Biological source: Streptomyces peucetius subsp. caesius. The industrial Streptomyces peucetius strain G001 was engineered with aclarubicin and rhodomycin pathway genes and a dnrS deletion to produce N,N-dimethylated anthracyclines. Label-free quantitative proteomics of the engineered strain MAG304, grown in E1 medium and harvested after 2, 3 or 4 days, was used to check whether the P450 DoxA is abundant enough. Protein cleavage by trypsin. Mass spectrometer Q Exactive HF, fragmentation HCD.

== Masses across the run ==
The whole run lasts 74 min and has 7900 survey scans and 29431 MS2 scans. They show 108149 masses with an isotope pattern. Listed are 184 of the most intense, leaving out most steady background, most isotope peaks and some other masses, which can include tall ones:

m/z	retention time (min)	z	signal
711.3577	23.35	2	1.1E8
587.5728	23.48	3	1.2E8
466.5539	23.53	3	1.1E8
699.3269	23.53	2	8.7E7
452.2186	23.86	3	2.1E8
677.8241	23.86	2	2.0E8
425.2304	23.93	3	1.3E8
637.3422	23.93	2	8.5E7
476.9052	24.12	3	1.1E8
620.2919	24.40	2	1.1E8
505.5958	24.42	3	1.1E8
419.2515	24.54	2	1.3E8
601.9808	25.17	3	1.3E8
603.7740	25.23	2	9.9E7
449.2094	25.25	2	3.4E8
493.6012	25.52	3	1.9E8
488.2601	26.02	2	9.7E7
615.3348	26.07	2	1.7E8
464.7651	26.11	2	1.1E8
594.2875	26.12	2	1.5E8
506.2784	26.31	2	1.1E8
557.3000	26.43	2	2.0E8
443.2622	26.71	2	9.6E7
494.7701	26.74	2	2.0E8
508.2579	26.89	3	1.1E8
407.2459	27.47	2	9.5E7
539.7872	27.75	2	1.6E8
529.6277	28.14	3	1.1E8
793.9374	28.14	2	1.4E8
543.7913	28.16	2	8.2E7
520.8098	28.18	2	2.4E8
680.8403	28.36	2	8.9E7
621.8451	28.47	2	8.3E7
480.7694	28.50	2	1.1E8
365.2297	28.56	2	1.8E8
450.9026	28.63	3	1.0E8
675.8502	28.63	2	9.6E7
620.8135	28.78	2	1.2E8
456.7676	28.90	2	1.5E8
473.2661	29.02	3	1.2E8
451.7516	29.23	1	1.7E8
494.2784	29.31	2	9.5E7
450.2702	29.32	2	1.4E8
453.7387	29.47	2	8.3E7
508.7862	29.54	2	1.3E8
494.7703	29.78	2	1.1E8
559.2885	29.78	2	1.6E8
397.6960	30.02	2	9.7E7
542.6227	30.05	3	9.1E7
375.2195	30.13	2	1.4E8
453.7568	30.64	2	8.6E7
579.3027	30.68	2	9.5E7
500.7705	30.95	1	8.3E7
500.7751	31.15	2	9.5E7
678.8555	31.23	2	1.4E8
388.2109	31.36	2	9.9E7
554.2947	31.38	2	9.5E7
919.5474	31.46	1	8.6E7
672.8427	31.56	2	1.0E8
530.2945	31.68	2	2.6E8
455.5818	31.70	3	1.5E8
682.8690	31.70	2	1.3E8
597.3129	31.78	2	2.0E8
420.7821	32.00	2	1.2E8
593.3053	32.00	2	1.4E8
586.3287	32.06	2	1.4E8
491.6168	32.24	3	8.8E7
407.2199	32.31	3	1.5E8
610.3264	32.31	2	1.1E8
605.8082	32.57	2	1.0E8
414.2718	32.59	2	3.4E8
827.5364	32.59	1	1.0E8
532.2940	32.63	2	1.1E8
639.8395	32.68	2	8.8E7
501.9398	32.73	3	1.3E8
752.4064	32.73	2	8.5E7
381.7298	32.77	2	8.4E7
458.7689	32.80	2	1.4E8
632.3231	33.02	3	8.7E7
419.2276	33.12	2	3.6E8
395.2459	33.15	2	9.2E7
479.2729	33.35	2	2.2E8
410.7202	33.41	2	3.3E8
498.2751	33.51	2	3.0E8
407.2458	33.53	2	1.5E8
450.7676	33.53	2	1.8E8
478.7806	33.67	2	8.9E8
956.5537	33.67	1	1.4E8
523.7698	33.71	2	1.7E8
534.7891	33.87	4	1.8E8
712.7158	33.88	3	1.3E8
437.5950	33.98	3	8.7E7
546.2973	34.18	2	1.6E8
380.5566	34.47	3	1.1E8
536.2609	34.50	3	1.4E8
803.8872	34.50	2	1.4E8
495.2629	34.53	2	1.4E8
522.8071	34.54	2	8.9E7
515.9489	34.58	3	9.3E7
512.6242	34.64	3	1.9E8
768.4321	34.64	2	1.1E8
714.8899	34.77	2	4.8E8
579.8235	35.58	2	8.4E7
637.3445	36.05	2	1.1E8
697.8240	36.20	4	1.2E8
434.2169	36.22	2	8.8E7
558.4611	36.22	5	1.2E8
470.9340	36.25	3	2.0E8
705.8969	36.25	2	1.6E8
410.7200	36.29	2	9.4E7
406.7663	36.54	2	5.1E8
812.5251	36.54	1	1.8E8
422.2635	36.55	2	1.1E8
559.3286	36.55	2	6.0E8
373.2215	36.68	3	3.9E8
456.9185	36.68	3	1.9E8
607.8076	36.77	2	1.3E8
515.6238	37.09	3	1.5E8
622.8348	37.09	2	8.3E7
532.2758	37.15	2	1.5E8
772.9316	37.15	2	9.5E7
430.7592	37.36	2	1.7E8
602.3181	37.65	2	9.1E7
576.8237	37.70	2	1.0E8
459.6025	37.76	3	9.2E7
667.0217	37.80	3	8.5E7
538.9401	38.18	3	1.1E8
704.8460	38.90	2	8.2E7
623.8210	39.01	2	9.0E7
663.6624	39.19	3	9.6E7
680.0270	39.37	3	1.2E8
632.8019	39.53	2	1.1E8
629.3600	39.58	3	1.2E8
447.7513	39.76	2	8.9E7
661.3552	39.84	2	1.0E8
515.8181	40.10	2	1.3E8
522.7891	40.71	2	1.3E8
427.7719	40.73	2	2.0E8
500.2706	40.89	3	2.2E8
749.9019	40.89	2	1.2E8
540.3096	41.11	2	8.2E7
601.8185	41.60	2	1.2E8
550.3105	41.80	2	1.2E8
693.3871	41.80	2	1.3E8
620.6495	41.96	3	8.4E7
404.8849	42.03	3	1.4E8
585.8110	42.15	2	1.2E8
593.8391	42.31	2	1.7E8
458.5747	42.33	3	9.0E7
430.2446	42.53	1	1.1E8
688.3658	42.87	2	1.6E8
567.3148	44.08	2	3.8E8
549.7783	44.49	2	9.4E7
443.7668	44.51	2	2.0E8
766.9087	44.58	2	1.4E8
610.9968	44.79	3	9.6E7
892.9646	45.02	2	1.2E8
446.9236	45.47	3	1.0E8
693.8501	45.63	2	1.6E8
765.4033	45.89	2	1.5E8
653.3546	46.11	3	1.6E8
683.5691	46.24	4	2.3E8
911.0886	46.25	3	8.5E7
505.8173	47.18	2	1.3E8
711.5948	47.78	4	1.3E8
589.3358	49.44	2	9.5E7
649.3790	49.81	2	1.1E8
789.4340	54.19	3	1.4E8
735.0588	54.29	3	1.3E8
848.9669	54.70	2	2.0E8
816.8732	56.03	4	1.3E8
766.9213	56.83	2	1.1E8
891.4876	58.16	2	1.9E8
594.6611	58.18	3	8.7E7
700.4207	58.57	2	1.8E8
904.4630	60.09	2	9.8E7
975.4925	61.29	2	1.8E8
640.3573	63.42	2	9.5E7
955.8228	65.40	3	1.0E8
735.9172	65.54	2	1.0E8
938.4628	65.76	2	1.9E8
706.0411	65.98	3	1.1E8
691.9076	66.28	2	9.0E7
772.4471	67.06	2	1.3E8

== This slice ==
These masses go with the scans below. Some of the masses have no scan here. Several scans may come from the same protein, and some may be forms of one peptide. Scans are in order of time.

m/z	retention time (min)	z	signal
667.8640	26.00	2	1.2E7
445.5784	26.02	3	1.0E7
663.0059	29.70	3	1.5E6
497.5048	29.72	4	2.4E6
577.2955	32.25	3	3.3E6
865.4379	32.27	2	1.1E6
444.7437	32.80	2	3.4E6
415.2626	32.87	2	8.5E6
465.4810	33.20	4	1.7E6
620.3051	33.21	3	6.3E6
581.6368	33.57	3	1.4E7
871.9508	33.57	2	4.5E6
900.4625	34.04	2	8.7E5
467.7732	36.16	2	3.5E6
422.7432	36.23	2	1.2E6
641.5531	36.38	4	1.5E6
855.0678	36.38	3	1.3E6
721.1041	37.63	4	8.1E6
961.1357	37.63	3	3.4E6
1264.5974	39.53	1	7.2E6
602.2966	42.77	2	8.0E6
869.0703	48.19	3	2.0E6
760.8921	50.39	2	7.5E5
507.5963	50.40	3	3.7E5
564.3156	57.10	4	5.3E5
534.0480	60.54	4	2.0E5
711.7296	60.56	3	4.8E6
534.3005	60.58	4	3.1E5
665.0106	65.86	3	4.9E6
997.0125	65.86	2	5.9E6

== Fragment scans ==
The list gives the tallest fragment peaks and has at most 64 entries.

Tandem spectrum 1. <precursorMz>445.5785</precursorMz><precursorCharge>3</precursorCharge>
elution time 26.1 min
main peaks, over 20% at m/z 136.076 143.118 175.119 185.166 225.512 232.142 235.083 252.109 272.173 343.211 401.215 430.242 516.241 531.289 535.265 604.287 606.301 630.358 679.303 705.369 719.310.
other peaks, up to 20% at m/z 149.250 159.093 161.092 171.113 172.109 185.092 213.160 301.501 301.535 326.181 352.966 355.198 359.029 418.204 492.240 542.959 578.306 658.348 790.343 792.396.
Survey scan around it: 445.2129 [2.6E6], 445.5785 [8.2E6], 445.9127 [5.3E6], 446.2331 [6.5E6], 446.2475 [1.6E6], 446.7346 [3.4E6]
Interpretation: NHPSVAVVTSPAR
Probability correct: 99%
Labelled peaks: 531.289 y5, 606.301 b6, 252.109 b2, 705.369 b7, 630.358 y6, 143.118 internal VA-CO, 175.119 y1, 343.211 y3, 235.083 b2-NH3, 430.242 y4, 535.265 b5, 171.113 internal VA, 326.181 y3-NH3, 355.198 internal PSVA, 185.092 internal PS, 172.109 y3^2, 578.306 a6

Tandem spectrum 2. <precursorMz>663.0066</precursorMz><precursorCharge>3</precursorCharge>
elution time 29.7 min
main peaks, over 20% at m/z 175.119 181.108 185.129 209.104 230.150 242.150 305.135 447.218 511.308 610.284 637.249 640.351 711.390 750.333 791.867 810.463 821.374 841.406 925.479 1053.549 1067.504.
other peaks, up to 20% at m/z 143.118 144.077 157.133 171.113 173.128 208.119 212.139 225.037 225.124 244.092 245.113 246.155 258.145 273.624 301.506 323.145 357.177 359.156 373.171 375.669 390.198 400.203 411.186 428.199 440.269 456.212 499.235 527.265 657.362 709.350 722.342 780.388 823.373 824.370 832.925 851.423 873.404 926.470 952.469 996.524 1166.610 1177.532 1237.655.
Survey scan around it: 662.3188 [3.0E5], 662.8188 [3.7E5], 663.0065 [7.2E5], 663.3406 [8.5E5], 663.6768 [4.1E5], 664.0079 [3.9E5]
Interpretation: HANPC[+57.0215]GIAIGADVAEAHRK
Probability correct: 99%
Labelled peaks: 1053.549 y10, 821.374 b8, 242.150 internal GIA, 711.390 y6, 209.104 b2, 637.249 b6, 305.135 b3-H2O, 750.333 b7, 925.479 y8, 185.129 internal IA, 810.463 y7, 181.108 a2, 511.308 y4, 640.351 y5, 1166.610 y11, 1177.532 b12, 323.145 b3, 375.669 b7^2, 1237.655 y12, 157.133 internal IA-CO, 244.092 internal GAD, 440.269 y3, 357.177 internal IGAD, 832.925 y16^2, 996.524 y9, 143.118 internal GI-CO, 171.113 internal GI, 411.186 b8^2, 499.235 internal PC[+57.0215]GIA, 722.342 a7

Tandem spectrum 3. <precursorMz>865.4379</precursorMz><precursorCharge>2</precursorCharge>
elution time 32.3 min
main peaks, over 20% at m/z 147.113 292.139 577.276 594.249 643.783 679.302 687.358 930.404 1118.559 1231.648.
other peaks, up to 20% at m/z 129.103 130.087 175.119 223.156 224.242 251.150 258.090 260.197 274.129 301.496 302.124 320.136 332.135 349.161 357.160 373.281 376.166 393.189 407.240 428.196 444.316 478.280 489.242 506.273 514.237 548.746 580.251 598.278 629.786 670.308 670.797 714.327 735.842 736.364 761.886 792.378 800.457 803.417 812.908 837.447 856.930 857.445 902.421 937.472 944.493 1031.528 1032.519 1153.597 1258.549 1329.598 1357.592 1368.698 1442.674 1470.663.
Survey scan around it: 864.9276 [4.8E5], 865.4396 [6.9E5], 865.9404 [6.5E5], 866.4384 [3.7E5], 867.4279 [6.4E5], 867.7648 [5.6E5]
Interpretation: RAAYDHSEPC[+57.0215]VAIIK
Probability correct: 99%
Labelled peaks: 679.302 b12^2, 643.783 b11^2, 930.404 b8, 594.249 b10^2, 577.276 b5, 147.113 y1, 428.196 internal PC[+57.0215]VA, 260.197 y2, 129.103 y1-H2O, 735.842 b13^2, 800.457 y7, 670.308 b12-H2O^2, 357.160 internal PC[+57.0215]V, 856.930 precursor-NH3^2, 1470.663 b13, 1153.597 y10, 444.316 y4, 714.327 b6, 130.087 y1-NH3, 373.281 y3, 670.797 b12-NH3^2, 1442.674 a13, 1357.592 b12, 258.090 internal PC[+57.0215], 514.237 b9^2, 1329.598 a12, 792.378 b14^2

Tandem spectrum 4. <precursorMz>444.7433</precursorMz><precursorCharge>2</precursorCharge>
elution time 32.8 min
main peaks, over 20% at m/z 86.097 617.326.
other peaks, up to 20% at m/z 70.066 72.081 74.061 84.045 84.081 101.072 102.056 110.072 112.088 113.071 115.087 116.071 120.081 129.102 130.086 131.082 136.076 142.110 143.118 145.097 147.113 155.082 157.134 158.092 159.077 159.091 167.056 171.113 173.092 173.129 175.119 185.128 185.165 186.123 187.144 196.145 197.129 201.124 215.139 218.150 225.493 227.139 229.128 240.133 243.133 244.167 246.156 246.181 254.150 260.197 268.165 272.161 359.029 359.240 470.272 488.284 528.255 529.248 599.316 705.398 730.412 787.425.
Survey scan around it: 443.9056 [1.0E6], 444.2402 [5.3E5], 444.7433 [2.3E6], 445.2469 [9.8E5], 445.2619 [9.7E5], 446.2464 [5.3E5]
Interpretation: TGLEELAR
Probability correct: 99%
Labelled peaks: 86.097 imm. L/I, 617.326 y5, 488.284 y4, 74.061 a1, 159.077 b2, 175.119 y1, 143.118 internal GL-CO, 359.240 y3, 157.134 internal LA-CO, 131.082 a2, 215.139 internal LE-CO, 246.156 y2, 84.045 imm. E-H2O, 171.113 internal GL, 787.425 y7, 185.128 internal LA, 730.412 y6, 243.133 internal LE, 599.316 y5-H2O, 272.161 b3, 158.092 y1-NH3, 470.272 y4-H2O, 229.128 y2-NH3, 112.088 imm. R-NH3, 102.056 imm. E, 254.150 b3-H2O, 244.167 a3

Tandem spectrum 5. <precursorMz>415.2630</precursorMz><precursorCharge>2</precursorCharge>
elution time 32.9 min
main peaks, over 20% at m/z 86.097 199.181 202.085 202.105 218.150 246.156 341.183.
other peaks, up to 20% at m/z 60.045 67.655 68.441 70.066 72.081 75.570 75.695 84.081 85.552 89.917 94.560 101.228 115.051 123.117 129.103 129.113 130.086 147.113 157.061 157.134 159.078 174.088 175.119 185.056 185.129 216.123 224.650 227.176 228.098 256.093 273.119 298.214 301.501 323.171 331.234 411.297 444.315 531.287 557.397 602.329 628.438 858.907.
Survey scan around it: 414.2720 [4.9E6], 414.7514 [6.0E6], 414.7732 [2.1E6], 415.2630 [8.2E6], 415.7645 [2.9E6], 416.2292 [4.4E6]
Interpretation: SNAILLAK
Probability correct: 99%
Labelled peaks: 86.097 imm. L/I, 199.181 internal IL-CO, 202.085 b2, 218.150 y2, 444.315 y4, 227.176 internal IL, 60.045 a1, 147.113 y1, 129.103 y1-H2O, 157.134 internal AI-CO, 298.214 internal AIL, 185.129 internal AI, 273.119 b3, 84.081 imm. K-NH3, 331.234 y3, 185.056 b2-NH3, 628.438 y6, 174.088 a2, 130.086 y1-NH3, 557.397 y5, 411.297 internal AILL, 256.093 b3-NH3

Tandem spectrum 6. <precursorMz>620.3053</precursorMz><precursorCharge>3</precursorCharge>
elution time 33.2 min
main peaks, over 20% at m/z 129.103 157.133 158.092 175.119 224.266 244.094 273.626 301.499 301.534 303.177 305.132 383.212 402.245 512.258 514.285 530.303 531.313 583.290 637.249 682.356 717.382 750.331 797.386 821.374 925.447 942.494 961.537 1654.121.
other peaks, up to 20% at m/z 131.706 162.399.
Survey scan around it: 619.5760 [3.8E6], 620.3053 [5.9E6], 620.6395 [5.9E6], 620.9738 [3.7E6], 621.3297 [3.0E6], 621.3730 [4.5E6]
Compared with scan 2, the neutral mass is about 128.10 Da lighter. Shared peaks include that scan's b6, b7 and b8. Shifted by that mass: that scan's y4 to 383.212 (y3 here), y5 to 512.258 (y4 here), y6 to 583.290 (y5 here), y7 to 682.356 (y6 here), y8 to 797.386 (y7 here).
Interpretation: HANPC[+57.0215]GIAIGADVAEAHR
Probability correct: 99%
Labelled peaks: 925.447 y9, 175.119 y1, 821.374 b8, 637.249 b6, 583.290 y5, 750.331 b7, 682.356 y6, 383.212 y3, 797.386 y7, 512.258 y4, 158.092 y1-NH3, 305.132 b3-H2O, 244.094 internal GAD

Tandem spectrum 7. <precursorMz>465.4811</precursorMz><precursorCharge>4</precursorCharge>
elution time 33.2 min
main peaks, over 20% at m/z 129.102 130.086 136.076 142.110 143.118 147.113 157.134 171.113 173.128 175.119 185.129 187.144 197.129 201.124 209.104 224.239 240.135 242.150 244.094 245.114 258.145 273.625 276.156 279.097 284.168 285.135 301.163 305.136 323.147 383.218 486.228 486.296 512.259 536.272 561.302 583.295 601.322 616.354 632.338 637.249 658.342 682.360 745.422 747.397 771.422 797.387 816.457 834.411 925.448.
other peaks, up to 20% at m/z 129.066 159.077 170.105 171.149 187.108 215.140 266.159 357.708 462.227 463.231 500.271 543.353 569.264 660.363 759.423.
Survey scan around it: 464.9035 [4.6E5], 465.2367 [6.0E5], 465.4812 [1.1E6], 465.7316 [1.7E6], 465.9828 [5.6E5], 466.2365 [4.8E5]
Same neutral mass as scan 6, in a different charge state and at about the same time. Recurring here: scan 6's b6, y1, y3, y4, y5, y6, y7 and y9.
Interpretation: HANPC[+57.0215]GIAIGADVAEAHR
Probability correct: 99%
Labelled peaks: 925.448 y9, 583.295 y5, 175.119 y1, 323.147 b3, 637.249 b6, 305.136 b3-H2O, 512.259 y4, 244.094 internal GAD, 209.104 b2, 383.218 y3, 242.150 internal GIA, 797.387 y7, 682.360 y6, 463.231 y9^2
Further peaks fit a co-eluting peptide: IALAVESAR/2 at m/z 465.28, with 185.129 b2, 561.302 y5, 632.338 y6, 745.422 y7, 816.457 y8

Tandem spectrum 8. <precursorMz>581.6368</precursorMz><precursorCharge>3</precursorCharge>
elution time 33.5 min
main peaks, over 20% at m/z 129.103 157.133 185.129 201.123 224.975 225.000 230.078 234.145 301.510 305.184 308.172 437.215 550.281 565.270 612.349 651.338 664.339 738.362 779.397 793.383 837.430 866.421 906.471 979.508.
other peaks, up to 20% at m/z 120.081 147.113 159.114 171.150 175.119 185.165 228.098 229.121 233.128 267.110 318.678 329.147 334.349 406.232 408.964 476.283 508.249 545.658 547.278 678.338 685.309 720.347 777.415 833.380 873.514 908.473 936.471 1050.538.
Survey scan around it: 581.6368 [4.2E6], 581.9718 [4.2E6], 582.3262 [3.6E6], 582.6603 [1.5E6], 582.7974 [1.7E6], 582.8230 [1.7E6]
Interpretation: GLHEAGVELVSTGSTASK
Probability correct: 99%
Labelled peaks: 793.383 b8, 738.362 y8, 550.281 y6, 906.471 b9, 234.145 y2, 664.339 b7, 129.103 y1-H2O, 837.430 y9, 305.184 y3, 201.123 internal VE-CO, 308.172 b3, 651.338 y7, 437.215 b4, 565.270 b6, 147.113 y1, 229.121 internal VE, 406.232 y4, 508.249 b5, 267.110 internal HE, 720.347 y8-H2O

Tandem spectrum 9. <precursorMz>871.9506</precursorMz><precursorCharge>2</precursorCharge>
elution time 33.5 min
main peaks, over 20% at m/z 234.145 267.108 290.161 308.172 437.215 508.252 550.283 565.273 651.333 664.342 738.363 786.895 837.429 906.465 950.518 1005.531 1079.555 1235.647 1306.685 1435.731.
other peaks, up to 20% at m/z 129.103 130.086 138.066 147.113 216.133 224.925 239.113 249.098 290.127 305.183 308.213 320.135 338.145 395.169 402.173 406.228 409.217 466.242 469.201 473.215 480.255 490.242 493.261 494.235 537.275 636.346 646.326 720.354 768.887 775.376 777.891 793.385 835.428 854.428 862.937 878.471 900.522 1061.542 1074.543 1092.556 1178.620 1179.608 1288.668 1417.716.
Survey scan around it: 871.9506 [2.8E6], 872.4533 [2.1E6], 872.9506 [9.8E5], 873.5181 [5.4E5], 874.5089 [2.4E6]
Same neutral mass as scan 8, in a different charge state and at about the same time. Shared peaks include that scan's y1, y2, y3, y4, y6, y7, y8 and y9.
Interpretation: GLHEAGVELVSTGSTASK
Probability correct: 99%
Labelled peaks: 308.172 b3, 290.161 b3-H2O, 437.215 b4, 738.363 y8, 1306.685 y14, 1235.647 y13, 267.108 internal HE, 508.252 b5, 1079.555 y11, 664.342 b7, 1435.731 y15, 550.283 y6, 950.518 y10, 837.429 y9, 786.895 y16^2, 234.145 y2, 906.465 b9, 1005.531 b10, 565.273 b6, 651.333 y7, 793.385 b8, 305.183 y3, 249.098 internal HE-H2O, 409.217 a4, 320.135 internal HEA-H2O, 129.103 y1-H2O, 406.228 y4, 239.113 internal HE-CO, 1178.620 y12, 338.145 internal HEA, 636.346 a7, 480.255 a5, 493.261 y5, 1417.716 y15-H2O, 130.086 y1-NH3, 147.113 y1, 1061.542 y11-H2O, 646.326 b7-H2O, 862.937 precursor-H2O^2, 490.242 b5-H2O, 1288.668 y14-H2O, 720.354 y8-H2O, 216.133 y2-H2O, 537.275 a6, 777.891 y16-H2O^2, 775.376 b8-H2O, 395.169 internal HEAG, 1092.556 b11, 878.471 a9, 1074.543 b11-H2O

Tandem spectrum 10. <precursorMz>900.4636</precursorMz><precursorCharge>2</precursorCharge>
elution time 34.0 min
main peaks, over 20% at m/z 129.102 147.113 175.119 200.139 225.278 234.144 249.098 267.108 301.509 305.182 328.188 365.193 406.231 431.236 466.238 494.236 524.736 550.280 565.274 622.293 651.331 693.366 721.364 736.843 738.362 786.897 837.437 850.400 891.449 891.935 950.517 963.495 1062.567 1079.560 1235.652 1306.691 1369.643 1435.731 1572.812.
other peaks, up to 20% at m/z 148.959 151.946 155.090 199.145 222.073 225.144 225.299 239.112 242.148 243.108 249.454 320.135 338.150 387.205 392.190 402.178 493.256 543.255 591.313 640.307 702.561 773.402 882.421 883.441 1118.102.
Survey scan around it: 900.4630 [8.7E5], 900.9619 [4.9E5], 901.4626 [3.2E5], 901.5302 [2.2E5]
Against scan 8, this peptide measures about 57.02 Da heavier. Shared peaks include scan 8's y1, y2, y3, y4, y6, y7, y8 and y9. Moved by the same mass: scan 8's b3 to 365.193, b4 to 494.236, b5 to 565.274, b6 to 622.293, b7 to 721.364.
Interpretation: [+57.0215]-GLHEAGVELVSTGSTASK
Probability correct: 75%
Labelled peaks: 494.236 b4, 1235.652 y13, 738.362 y8, 1306.691 y14, 267.108 internal HE, 365.193 b3, 1079.560 y11, 850.400 b8, 1435.731 y15, 565.274 b5, 200.139 a2, 963.495 b9, 234.144 y2, 891.935 precursor-NH3^2, 129.102 y1-H2O, 550.280 y6, 786.897 y16^2, 721.364 b7, 1062.567 b10, 622.293 b6, 406.231 y4, 837.437 y9, 305.182 y3, 950.517 y10, 651.331 y7, 147.113 y1, 249.098 internal HE-H2O, 891.449 precursor-H2O^2, 466.238 a4, 1572.812 y16, 693.366 a7, 239.112 internal HE-CO, 493.256 y5

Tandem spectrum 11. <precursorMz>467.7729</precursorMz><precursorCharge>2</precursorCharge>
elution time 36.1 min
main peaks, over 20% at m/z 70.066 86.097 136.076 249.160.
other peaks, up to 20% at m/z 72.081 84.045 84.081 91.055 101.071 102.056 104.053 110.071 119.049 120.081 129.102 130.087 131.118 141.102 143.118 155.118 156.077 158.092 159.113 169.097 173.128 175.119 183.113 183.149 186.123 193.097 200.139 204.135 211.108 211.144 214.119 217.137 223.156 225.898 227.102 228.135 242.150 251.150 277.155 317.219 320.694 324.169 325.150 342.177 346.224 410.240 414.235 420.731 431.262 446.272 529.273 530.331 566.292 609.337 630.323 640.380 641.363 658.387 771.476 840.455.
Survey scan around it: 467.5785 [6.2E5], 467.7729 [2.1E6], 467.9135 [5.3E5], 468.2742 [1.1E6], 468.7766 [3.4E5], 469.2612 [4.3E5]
Interpretation: unassigned

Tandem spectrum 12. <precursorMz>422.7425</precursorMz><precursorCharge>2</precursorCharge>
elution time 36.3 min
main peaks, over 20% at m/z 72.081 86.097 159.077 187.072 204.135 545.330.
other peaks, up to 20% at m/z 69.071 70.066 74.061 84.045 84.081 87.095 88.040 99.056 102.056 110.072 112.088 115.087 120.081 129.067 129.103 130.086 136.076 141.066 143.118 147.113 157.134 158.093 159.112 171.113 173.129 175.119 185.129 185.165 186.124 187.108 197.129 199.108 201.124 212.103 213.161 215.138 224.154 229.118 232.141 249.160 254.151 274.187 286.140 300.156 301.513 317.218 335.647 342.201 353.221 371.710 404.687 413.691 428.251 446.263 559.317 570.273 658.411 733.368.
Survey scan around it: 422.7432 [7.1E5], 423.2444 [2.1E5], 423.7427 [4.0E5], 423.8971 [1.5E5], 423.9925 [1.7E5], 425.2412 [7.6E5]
Interpretation: DALVELGK
Probability correct: 99%
Labelled peaks: 86.097 imm. L/I, 159.077 a2, 72.081 imm. V, 187.072 b2, 545.330 y5, 204.135 y2, 317.218 y3, 129.103 y1-H2O, 446.263 y4, 185.165 internal LV-CO, 84.081 imm. K-NH3, 147.113 y1, 658.411 y6, 428.251 y4-H2O, 342.201 internal LVE, 157.134 internal AL-CO, 213.161 internal LV, 130.086 y1-NH3, 143.118 internal LG-CO, 229.118 internal VE, 186.124 y2-H2O, 300.156 b3, 88.040 a1, 102.056 imm. E, 171.113 internal LG, 185.129 internal AL, 201.124 internal VE-CO, 187.108 y2-NH3, 84.045 imm. E-H2O

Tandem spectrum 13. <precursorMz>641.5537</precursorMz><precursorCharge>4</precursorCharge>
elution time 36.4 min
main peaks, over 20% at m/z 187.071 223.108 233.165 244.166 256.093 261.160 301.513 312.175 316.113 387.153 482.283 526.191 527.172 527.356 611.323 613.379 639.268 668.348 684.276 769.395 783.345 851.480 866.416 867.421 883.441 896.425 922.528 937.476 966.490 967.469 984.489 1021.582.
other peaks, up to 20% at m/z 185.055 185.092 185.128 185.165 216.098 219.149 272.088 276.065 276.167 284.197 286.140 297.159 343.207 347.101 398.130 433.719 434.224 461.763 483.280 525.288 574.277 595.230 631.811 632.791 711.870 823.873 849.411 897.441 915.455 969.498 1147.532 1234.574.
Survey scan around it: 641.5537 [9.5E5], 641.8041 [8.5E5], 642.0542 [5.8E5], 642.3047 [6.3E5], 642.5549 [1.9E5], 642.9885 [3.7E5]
Interpretation: QGDNELKVVADC[+57.0215]SYTNTGEGLHR
Probability correct: 90%
Labelled peaks: 668.348 y6, 482.283 y4, 527.172 b5-NH3, 769.395 y7, 883.441 y8, 984.489 y9, 867.421 b8-NH3, 967.469 y9-NH3, 312.175 y2, 966.490 b9-NH3, 611.323 y5, 639.268 b6-H2O, 866.416 y8-NH3, 526.191 b5-H2O, 276.065 internal DC[+57.0215], 216.098 internal TN, 1147.532 y10, 1234.574 y11, 433.719 b8-H2O^2, 297.159 y5-H2O^2, 574.277 y10^2, 398.130 b4-NH3, 286.140 internal VAD, 347.101 internal ADC[+57.0215]
Further peaks fit a co-eluting peptide: DAEALVAYC[+57.0215]DR/2 at m/z 641.79, with 187.071 b2, 316.113 b3, 387.153 b4, 684.276 y5, 783.345 y6, 896.425 y7

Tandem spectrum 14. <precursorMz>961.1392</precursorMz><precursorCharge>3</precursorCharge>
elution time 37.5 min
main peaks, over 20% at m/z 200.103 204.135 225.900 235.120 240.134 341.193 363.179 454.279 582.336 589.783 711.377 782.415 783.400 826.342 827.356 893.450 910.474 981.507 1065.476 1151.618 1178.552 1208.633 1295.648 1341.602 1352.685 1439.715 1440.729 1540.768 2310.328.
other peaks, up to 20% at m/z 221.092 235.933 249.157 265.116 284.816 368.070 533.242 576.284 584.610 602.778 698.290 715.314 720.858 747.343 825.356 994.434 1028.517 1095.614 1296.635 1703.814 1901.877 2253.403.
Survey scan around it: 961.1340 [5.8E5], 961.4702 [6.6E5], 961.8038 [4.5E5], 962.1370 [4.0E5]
Interpretation: YGENPHQPAALYTSGSGGLAQAEQLHGK
Probability correct: 99%
Labelled peaks: 981.507 y9, 341.193 y3, 1178.552 b11, 782.415 y7, 826.342 b7, 1065.476 b10, 1352.685 y14, 1208.633 y12, 910.474 y8, 204.135 y2, 1440.729 y15 iso1, 711.377 y6, 1151.618 y11, 893.450 y8-NH3, 235.120 internal PH, 1540.768 y16, 454.279 y4, 1295.648 y13, 582.336 y5, 240.134 internal PAA, 1341.602 b12, 363.179 internal PHQ, 1439.715 y15, 589.783 b11^2, 200.103 internal AQ, 533.242 b10^2, 994.434 b9, 1028.517 y21^2, 698.290 b6, 1703.814 y17, 221.092 b2, 265.116 internal YT

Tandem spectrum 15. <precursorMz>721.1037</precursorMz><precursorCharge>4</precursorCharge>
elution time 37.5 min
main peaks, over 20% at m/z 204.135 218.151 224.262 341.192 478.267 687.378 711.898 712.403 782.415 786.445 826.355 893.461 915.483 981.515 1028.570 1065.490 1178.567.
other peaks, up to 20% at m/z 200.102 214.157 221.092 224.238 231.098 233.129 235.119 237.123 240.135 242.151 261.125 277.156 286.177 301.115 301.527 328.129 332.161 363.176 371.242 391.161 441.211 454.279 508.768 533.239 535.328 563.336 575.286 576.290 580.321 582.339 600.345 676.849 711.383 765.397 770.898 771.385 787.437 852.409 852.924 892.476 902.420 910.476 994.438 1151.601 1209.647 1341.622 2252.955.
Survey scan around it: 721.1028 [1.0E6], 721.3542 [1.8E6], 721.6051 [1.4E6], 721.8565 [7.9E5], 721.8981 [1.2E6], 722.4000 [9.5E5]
The same neutral mass as scan 14, at another charge and at about the same time. Shared peaks include that scan's y3, y4, y5, y6, y7, y8, y9 and y11.
Interpretation: YGENPHQPAALYTSGSGGLAQAEQLHGK
Probability correct: 99%
Labelled peaks: 981.515 y9, 341.192 y3, 782.415 y7, 1065.490 b10, 826.355 b7, 204.135 y2, 893.461 y8-NH3, 1178.567 b11, 910.476 y8, 711.383 y6, 242.151 internal GLA, 770.898 y16^2, 676.849 y14^2, 852.409 y17^2, 892.476 y8-H2O, 1341.622 b12, 582.339 y5, 454.279 y4, 994.438 b9, 221.092 b2, 1151.601 y11, 363.176 internal PHQ, 765.397 y7-NH3, 301.115 internal GEN, 533.239 b10^2, 240.135 internal PAA
Further peaks fit a co-eluting peptide: IATELEVSQTPVR/2 at m/z 721.90, with 286.177 b3, 371.242 y3, 600.345 y5, 687.378 y6, 786.445 y7, 1028.570 y9

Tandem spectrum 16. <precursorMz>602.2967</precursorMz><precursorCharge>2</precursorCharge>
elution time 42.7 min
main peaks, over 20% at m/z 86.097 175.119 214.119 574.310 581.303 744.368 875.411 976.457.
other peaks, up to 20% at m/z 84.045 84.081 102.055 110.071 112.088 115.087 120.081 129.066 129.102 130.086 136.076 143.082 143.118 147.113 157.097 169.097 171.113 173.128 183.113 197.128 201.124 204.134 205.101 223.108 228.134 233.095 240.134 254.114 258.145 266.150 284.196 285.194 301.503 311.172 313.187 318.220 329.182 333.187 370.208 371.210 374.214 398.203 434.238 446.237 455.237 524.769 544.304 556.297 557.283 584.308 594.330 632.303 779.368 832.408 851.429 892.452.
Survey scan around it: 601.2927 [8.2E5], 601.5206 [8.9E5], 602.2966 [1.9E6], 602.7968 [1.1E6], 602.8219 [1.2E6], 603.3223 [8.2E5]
Interpretation: AGVTMYFTGTR
Probability correct: 99%
Labelled peaks: 744.368 y6, 976.457 y8, 875.411 y7, 581.303 y5, 175.119 y1, 434.238 y4, 120.081 imm. F, 228.134 b3, 333.187 y3, 311.172 b4-H2O, 240.134 internal GVT-H2O, 329.182 b4, 258.145 internal GVT, 136.076 imm. Y, 112.088 imm. R-NH3, 129.066 b2
Further peaks fit a co-eluting peptide: AAAVLFADAAER/2 at m/z 602.82, with 143.082 b2, 214.119 b3, 313.187 b4, 446.237 y4, 632.303 y6, 779.368 y7, 892.452 y8

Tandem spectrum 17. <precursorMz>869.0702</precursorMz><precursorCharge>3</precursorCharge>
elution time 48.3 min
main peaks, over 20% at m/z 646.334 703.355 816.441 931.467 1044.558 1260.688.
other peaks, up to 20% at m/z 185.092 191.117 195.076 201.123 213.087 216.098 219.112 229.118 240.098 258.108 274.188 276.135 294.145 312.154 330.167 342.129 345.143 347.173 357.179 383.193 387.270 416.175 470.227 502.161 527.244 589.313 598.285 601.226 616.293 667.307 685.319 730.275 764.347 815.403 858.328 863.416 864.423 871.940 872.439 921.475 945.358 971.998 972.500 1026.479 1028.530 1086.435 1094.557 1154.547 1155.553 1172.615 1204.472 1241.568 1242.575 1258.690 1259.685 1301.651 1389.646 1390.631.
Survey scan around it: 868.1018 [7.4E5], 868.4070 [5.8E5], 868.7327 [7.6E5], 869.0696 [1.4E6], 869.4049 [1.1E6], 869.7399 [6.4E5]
Interpretation: ETVASGASPDEC[+57.0215]VEQIDIGGPSMVR via the M+1 peak
Probability correct: 99%
Labelled peaks: 703.355 y7, 931.467 y9, 646.334 y6, 816.441 y8, 1044.558 y10, 312.154 b3-H2O, 589.313 y5, 213.087 b2-H2O, 1301.651 y12, 240.098 internal EQ-H2O, 342.129 internal PDE, 1172.615 y11, 685.319 b8-H2O, 598.285 b7-H2O, 383.193 b4-H2O, 730.275 internal PDEC[+57.0215]VE, 502.161 internal PDEC[+57.0215], 201.123 internal TV, 229.118 internal VE, 258.108 internal EQ, 330.167 b3, 274.188 y2, 470.227 b5-H2O, 616.293 b7, 601.226 internal PDEC[+57.0215]V, 357.179 internal VEQ, 527.244 b6-H2O, 216.098 internal ASG, 1204.472 b12, 185.092 internal SP

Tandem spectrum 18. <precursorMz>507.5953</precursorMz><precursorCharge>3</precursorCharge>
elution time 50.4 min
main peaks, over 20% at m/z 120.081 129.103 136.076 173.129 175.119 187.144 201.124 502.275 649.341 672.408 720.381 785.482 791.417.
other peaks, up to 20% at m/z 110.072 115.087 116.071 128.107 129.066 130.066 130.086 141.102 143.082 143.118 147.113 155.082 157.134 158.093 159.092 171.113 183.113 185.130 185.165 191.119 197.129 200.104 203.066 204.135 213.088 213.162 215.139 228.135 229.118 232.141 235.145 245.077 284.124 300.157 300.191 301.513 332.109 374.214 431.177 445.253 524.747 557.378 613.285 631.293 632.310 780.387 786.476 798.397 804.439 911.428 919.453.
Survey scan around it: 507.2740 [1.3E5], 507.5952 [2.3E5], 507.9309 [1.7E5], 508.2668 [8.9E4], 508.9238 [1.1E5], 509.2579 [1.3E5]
Interpretation: SIVSDEVAAFGAAQR
Probability correct: 99%
Labelled peaks: 120.081 imm. F, 502.275 y5, 173.129 a2, 649.341 y6, 175.119 y1, 201.124 b2, 791.417 y8, 720.381 y7, 445.253 y4, 185.165 internal IV-CO, 143.118 internal VA-CO, 332.109 internal SDE, 183.113 b2-H2O, 374.214 y3, 431.177 internal VSDE, 203.066 internal SD, 229.118 internal EV, 200.104 internal AQ, 158.093 y1-NH3, 613.285 b6-H2O, 171.113 internal VA, 115.087 internal AA-CO, 245.077 internal DE, 632.310 y6-NH3, 129.066 internal GA, 213.162 internal IV, 300.157 internal EVA, 143.082 internal AA, 631.293 b6, 300.191 b3

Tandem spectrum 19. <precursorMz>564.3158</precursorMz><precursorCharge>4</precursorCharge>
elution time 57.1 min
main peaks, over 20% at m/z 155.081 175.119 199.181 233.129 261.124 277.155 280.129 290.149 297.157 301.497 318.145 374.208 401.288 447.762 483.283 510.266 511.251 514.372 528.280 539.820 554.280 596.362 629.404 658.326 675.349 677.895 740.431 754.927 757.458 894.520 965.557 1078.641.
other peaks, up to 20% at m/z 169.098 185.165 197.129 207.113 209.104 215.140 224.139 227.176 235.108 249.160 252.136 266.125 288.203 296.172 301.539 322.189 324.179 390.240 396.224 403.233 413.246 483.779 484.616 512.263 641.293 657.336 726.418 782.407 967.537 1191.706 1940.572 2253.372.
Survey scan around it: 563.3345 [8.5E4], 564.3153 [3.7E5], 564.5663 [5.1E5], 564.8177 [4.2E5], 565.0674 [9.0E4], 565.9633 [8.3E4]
Interpretation: [+57.0215]-QKVDFAGPYLLAHQDLLIR
Probability correct: 40%
Other contenders: QK[+57.0215]VDFAGPYLLAHQDLLIR 35%
These differ only in where the modification sits.
Labelled peaks (first sequence): 233.129 internal PY-CO, 894.520 y7, 965.557 y8, 447.762 y7^2, 757.458 y6, 261.124 internal PY, 514.372 y4, 175.119 y1, 677.895 y11^2, 511.251 b4-NH3, 596.362 y10^2, 629.404 y5, 483.283 y8^2, 539.820 y9^2, 1078.641 y9, 155.081 internal GP, 675.349 b5, 318.145 internal GPY, 277.155 internal YL, 374.208 internal PYL, 510.266 b4-H2O, 528.280 b4, 199.181 internal LL-CO, 658.326 b5-NH3, 401.288 y3, 754.927 y13^2, 740.431 y6-NH3, 297.157 b2-NH3, 1191.706 y10, 726.418 y12^2, 484.616 y12^3, 296.172 b2-H2O, 396.224 b3-NH3, 209.104 internal AH, 288.203 y2, 249.160 internal YL-CO, 266.125 internal HQ, 657.336 b5-H2O, 227.176 internal LL, 413.246 b3, 322.189 internal LAH, 390.240 internal YLL

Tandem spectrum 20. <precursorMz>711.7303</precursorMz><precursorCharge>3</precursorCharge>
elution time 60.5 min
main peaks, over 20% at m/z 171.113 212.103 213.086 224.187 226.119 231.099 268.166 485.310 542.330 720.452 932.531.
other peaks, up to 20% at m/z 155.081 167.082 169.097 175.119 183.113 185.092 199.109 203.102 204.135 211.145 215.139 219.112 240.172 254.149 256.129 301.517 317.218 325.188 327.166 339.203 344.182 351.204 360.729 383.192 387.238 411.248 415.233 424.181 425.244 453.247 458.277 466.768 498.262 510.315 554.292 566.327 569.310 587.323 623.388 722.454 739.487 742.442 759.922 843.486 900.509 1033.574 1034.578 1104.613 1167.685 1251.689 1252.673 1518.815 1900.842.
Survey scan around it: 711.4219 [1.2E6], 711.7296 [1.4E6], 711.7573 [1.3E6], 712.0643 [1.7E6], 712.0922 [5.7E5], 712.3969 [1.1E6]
Interpretation: AVTELTPGLFATPDPLVVHR
Probability correct: 99%
Labelled peaks: 720.452 y6, 932.531 y8, 171.113 b2, 268.166 internal PGL, 175.119 y1, 1104.613 y10, 411.248 y3, 1034.578 y9 iso1, 1033.574 y9, 256.129 internal TPG, 344.182 internal TEL, 1251.689 y11, 415.233 internal PGLF, 510.315 y4, 360.729 y6^2, 254.149 b3-H2O, 759.922 y14^2, 383.192 b4-H2O, 466.768 y8^2, 1518.815 y14, 623.388 y5

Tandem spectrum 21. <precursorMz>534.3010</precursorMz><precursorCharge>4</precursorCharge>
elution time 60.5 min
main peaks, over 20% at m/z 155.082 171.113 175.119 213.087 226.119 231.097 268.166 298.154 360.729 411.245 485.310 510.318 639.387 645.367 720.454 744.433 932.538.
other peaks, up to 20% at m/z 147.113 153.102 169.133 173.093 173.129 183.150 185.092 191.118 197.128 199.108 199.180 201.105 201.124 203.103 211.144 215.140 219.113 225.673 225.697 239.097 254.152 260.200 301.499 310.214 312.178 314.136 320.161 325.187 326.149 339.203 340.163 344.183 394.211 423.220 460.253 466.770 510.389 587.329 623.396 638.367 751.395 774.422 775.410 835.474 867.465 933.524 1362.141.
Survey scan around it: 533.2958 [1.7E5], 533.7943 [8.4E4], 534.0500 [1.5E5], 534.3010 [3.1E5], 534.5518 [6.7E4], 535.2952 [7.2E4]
Interpretation: AVTELTPGLFATPDPLVVHR via the M+1 peak
Probability correct: 90%
Labelled peaks: 720.454 y6, 360.729 y6^2, 175.119 y1, 510.318 y4, 411.245 y3, 932.538 y8, 268.166 internal PGL, 171.113 b2, 466.770 y8^2, 835.474 y7, 623.396 y5, 314.136 internal TPD, 344.183 internal TEL, 153.102 b2-H2O, 312.178 y2, 254.152 b3-H2O, 310.214 internal PLV, 320.161 internal FAT, 751.395 b8-H2O

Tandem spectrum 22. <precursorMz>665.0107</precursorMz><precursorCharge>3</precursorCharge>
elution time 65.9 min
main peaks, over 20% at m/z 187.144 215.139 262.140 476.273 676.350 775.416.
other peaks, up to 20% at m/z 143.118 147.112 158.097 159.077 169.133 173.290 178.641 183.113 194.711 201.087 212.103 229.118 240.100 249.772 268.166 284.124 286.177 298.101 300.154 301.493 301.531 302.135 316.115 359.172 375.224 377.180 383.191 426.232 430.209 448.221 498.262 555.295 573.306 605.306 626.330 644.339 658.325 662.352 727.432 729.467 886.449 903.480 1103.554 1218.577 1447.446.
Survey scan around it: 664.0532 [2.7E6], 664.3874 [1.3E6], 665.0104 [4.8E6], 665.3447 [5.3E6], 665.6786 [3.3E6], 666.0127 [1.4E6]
Interpretation: TLAGTFAIDAEQVAETIDK
Probability correct: 99%
Labelled peaks: 187.144 a2, 676.350 y6, 775.416 y7, 262.140 y2, 215.139 b2, 476.273 y4, 201.087 internal AE, 605.306 y5, 644.339 b7-H2O, 573.306 b6-H2O, 1218.577 b12, 302.135 internal AET, 903.480 y8, 316.115 internal DAE, 229.118 internal ID, 375.224 y3, 886.449 y8-NH3, 377.180 internal AGTF, 284.124 internal AET-H2O, 662.352 b7, 298.101 internal DAE-H2O, 300.154 internal AID, 159.077 internal GT, 147.112 y1, 426.232 b5-H2O, 268.166 b3-H2O, 286.177 b3, 1103.554 y10

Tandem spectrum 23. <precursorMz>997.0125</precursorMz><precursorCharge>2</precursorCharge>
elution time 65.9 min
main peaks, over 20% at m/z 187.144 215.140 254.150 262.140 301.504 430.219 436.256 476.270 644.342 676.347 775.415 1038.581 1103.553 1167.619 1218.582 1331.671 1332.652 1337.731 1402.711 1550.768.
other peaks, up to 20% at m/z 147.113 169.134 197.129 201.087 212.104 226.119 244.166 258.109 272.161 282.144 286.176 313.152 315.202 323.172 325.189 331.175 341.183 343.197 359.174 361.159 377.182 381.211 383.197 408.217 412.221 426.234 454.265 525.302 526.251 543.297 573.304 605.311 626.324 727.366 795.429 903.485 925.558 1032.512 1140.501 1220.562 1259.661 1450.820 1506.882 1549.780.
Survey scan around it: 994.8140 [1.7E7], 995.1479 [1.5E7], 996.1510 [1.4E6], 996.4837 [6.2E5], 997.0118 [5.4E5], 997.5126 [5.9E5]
Same neutral mass as scan 22, at another charge and at about the same time. Shared peaks include that scan's y1, y2, y4, y5, y6, y7, y8 and y10.
Interpretation: TLAGTFAIDAEQVAETIDK
Probability correct: 99%
Labelled peaks: 187.144 a2, 1218.582 b12, 215.140 b2, 676.347 y6, 1331.671 y12, 1402.711 y13, 1103.553 y10, 476.270 y4, 262.140 y2, 644.342 b7-H2O, 775.415 y7, 573.304 b6-H2O, 147.113 y1, 377.182 internal AGTF, 286.176 b3, 903.485 y8, 1549.780 y14, 1032.512 y9, 197.129 b2-H2O, 315.202 a4, 343.197 b4, 426.234 b5-H2O, 325.189 b4-H2O, 605.311 y5, 201.087 internal AE, 258.109 internal EQ

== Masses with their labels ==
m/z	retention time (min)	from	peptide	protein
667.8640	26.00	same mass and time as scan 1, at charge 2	NHPSVAVVTSPAR	purH
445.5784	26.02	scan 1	NHPSVAVVTSPAR	purH
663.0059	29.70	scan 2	HANPC[+57.0215]GIAIGADVAEAHRK	purH
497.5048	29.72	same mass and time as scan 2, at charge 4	HANPC[+57.0215]GIAIGADVAEAHRK	purH
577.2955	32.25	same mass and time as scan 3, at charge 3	RAAYDHSEPC[+57.0215]VAIIK	purH
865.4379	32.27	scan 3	RAAYDHSEPC[+57.0215]VAIIK	purH
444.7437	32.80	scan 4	TGLEELAR	purH
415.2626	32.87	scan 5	SNAILLAK	purH
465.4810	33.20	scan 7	HANPC[+57.0215]GIAIGADVAEAHR	purH
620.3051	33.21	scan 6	HANPC[+57.0215]GIAIGADVAEAHR	purH
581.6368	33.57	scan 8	GLHEAGVELVSTGSTASK	purH
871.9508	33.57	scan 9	GLHEAGVELVSTGSTASK	purH
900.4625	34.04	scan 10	[+57.0215]-GLHEAGVELVSTGSTASK (uncertain)	purH, if the peptide is right
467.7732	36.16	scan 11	no label	-
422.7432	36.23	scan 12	DALVELGK	-
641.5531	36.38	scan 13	QGDNELKVVADC[+57.0215]SYTNTGEGLHR	-
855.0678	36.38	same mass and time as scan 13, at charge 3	QGDNELKVVADC[+57.0215]SYTNTGEGLHR	-
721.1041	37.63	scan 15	YGENPHQPAALYTSGSGGLAQAEQLHGK	purH
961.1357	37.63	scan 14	YGENPHQPAALYTSGSGGLAQAEQLHGK	purH
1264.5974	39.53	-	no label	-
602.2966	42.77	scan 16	AGVTMYFTGTR	purH
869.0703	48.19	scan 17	ETVASGASPDEC[+57.0215]VEQIDIGGPSMVR via the M+1 peak	purH
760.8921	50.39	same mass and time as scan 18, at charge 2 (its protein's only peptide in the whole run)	SIVSDEVAAFGAAQR	hemA (rests on one peptide)
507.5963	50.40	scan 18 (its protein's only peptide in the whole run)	SIVSDEVAAFGAAQR	hemA (rests on one peptide)
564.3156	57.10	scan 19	[+57.0215]-QKVDFAGPYLLAHQDLLIR (only a guess)	-
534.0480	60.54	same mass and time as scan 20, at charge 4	AVTELTPGLFATPDPLVVHR	-
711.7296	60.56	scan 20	AVTELTPGLFATPDPLVVHR	-
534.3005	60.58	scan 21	AVTELTPGLFATPDPLVVHR via the M+1 peak	-
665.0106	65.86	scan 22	TLAGTFAIDAEQVAETIDK	-
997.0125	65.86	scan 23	TLAGTFAIDAEQVAETIDK	-

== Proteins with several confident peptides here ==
- Scans 1, 2, 3, 4, 5, 6, 7, 8, 9, 14, 15, 16 and 17: 10 peptides of Bifunctional purine biosynthesis protein PurH (purH, A0ABY6IB58). These scans cover residues 22-47, 116-140, 145-157, 225-252, 267-300, 423-430 and 507-517 of its 521 residues. Scan 10 may belong here too.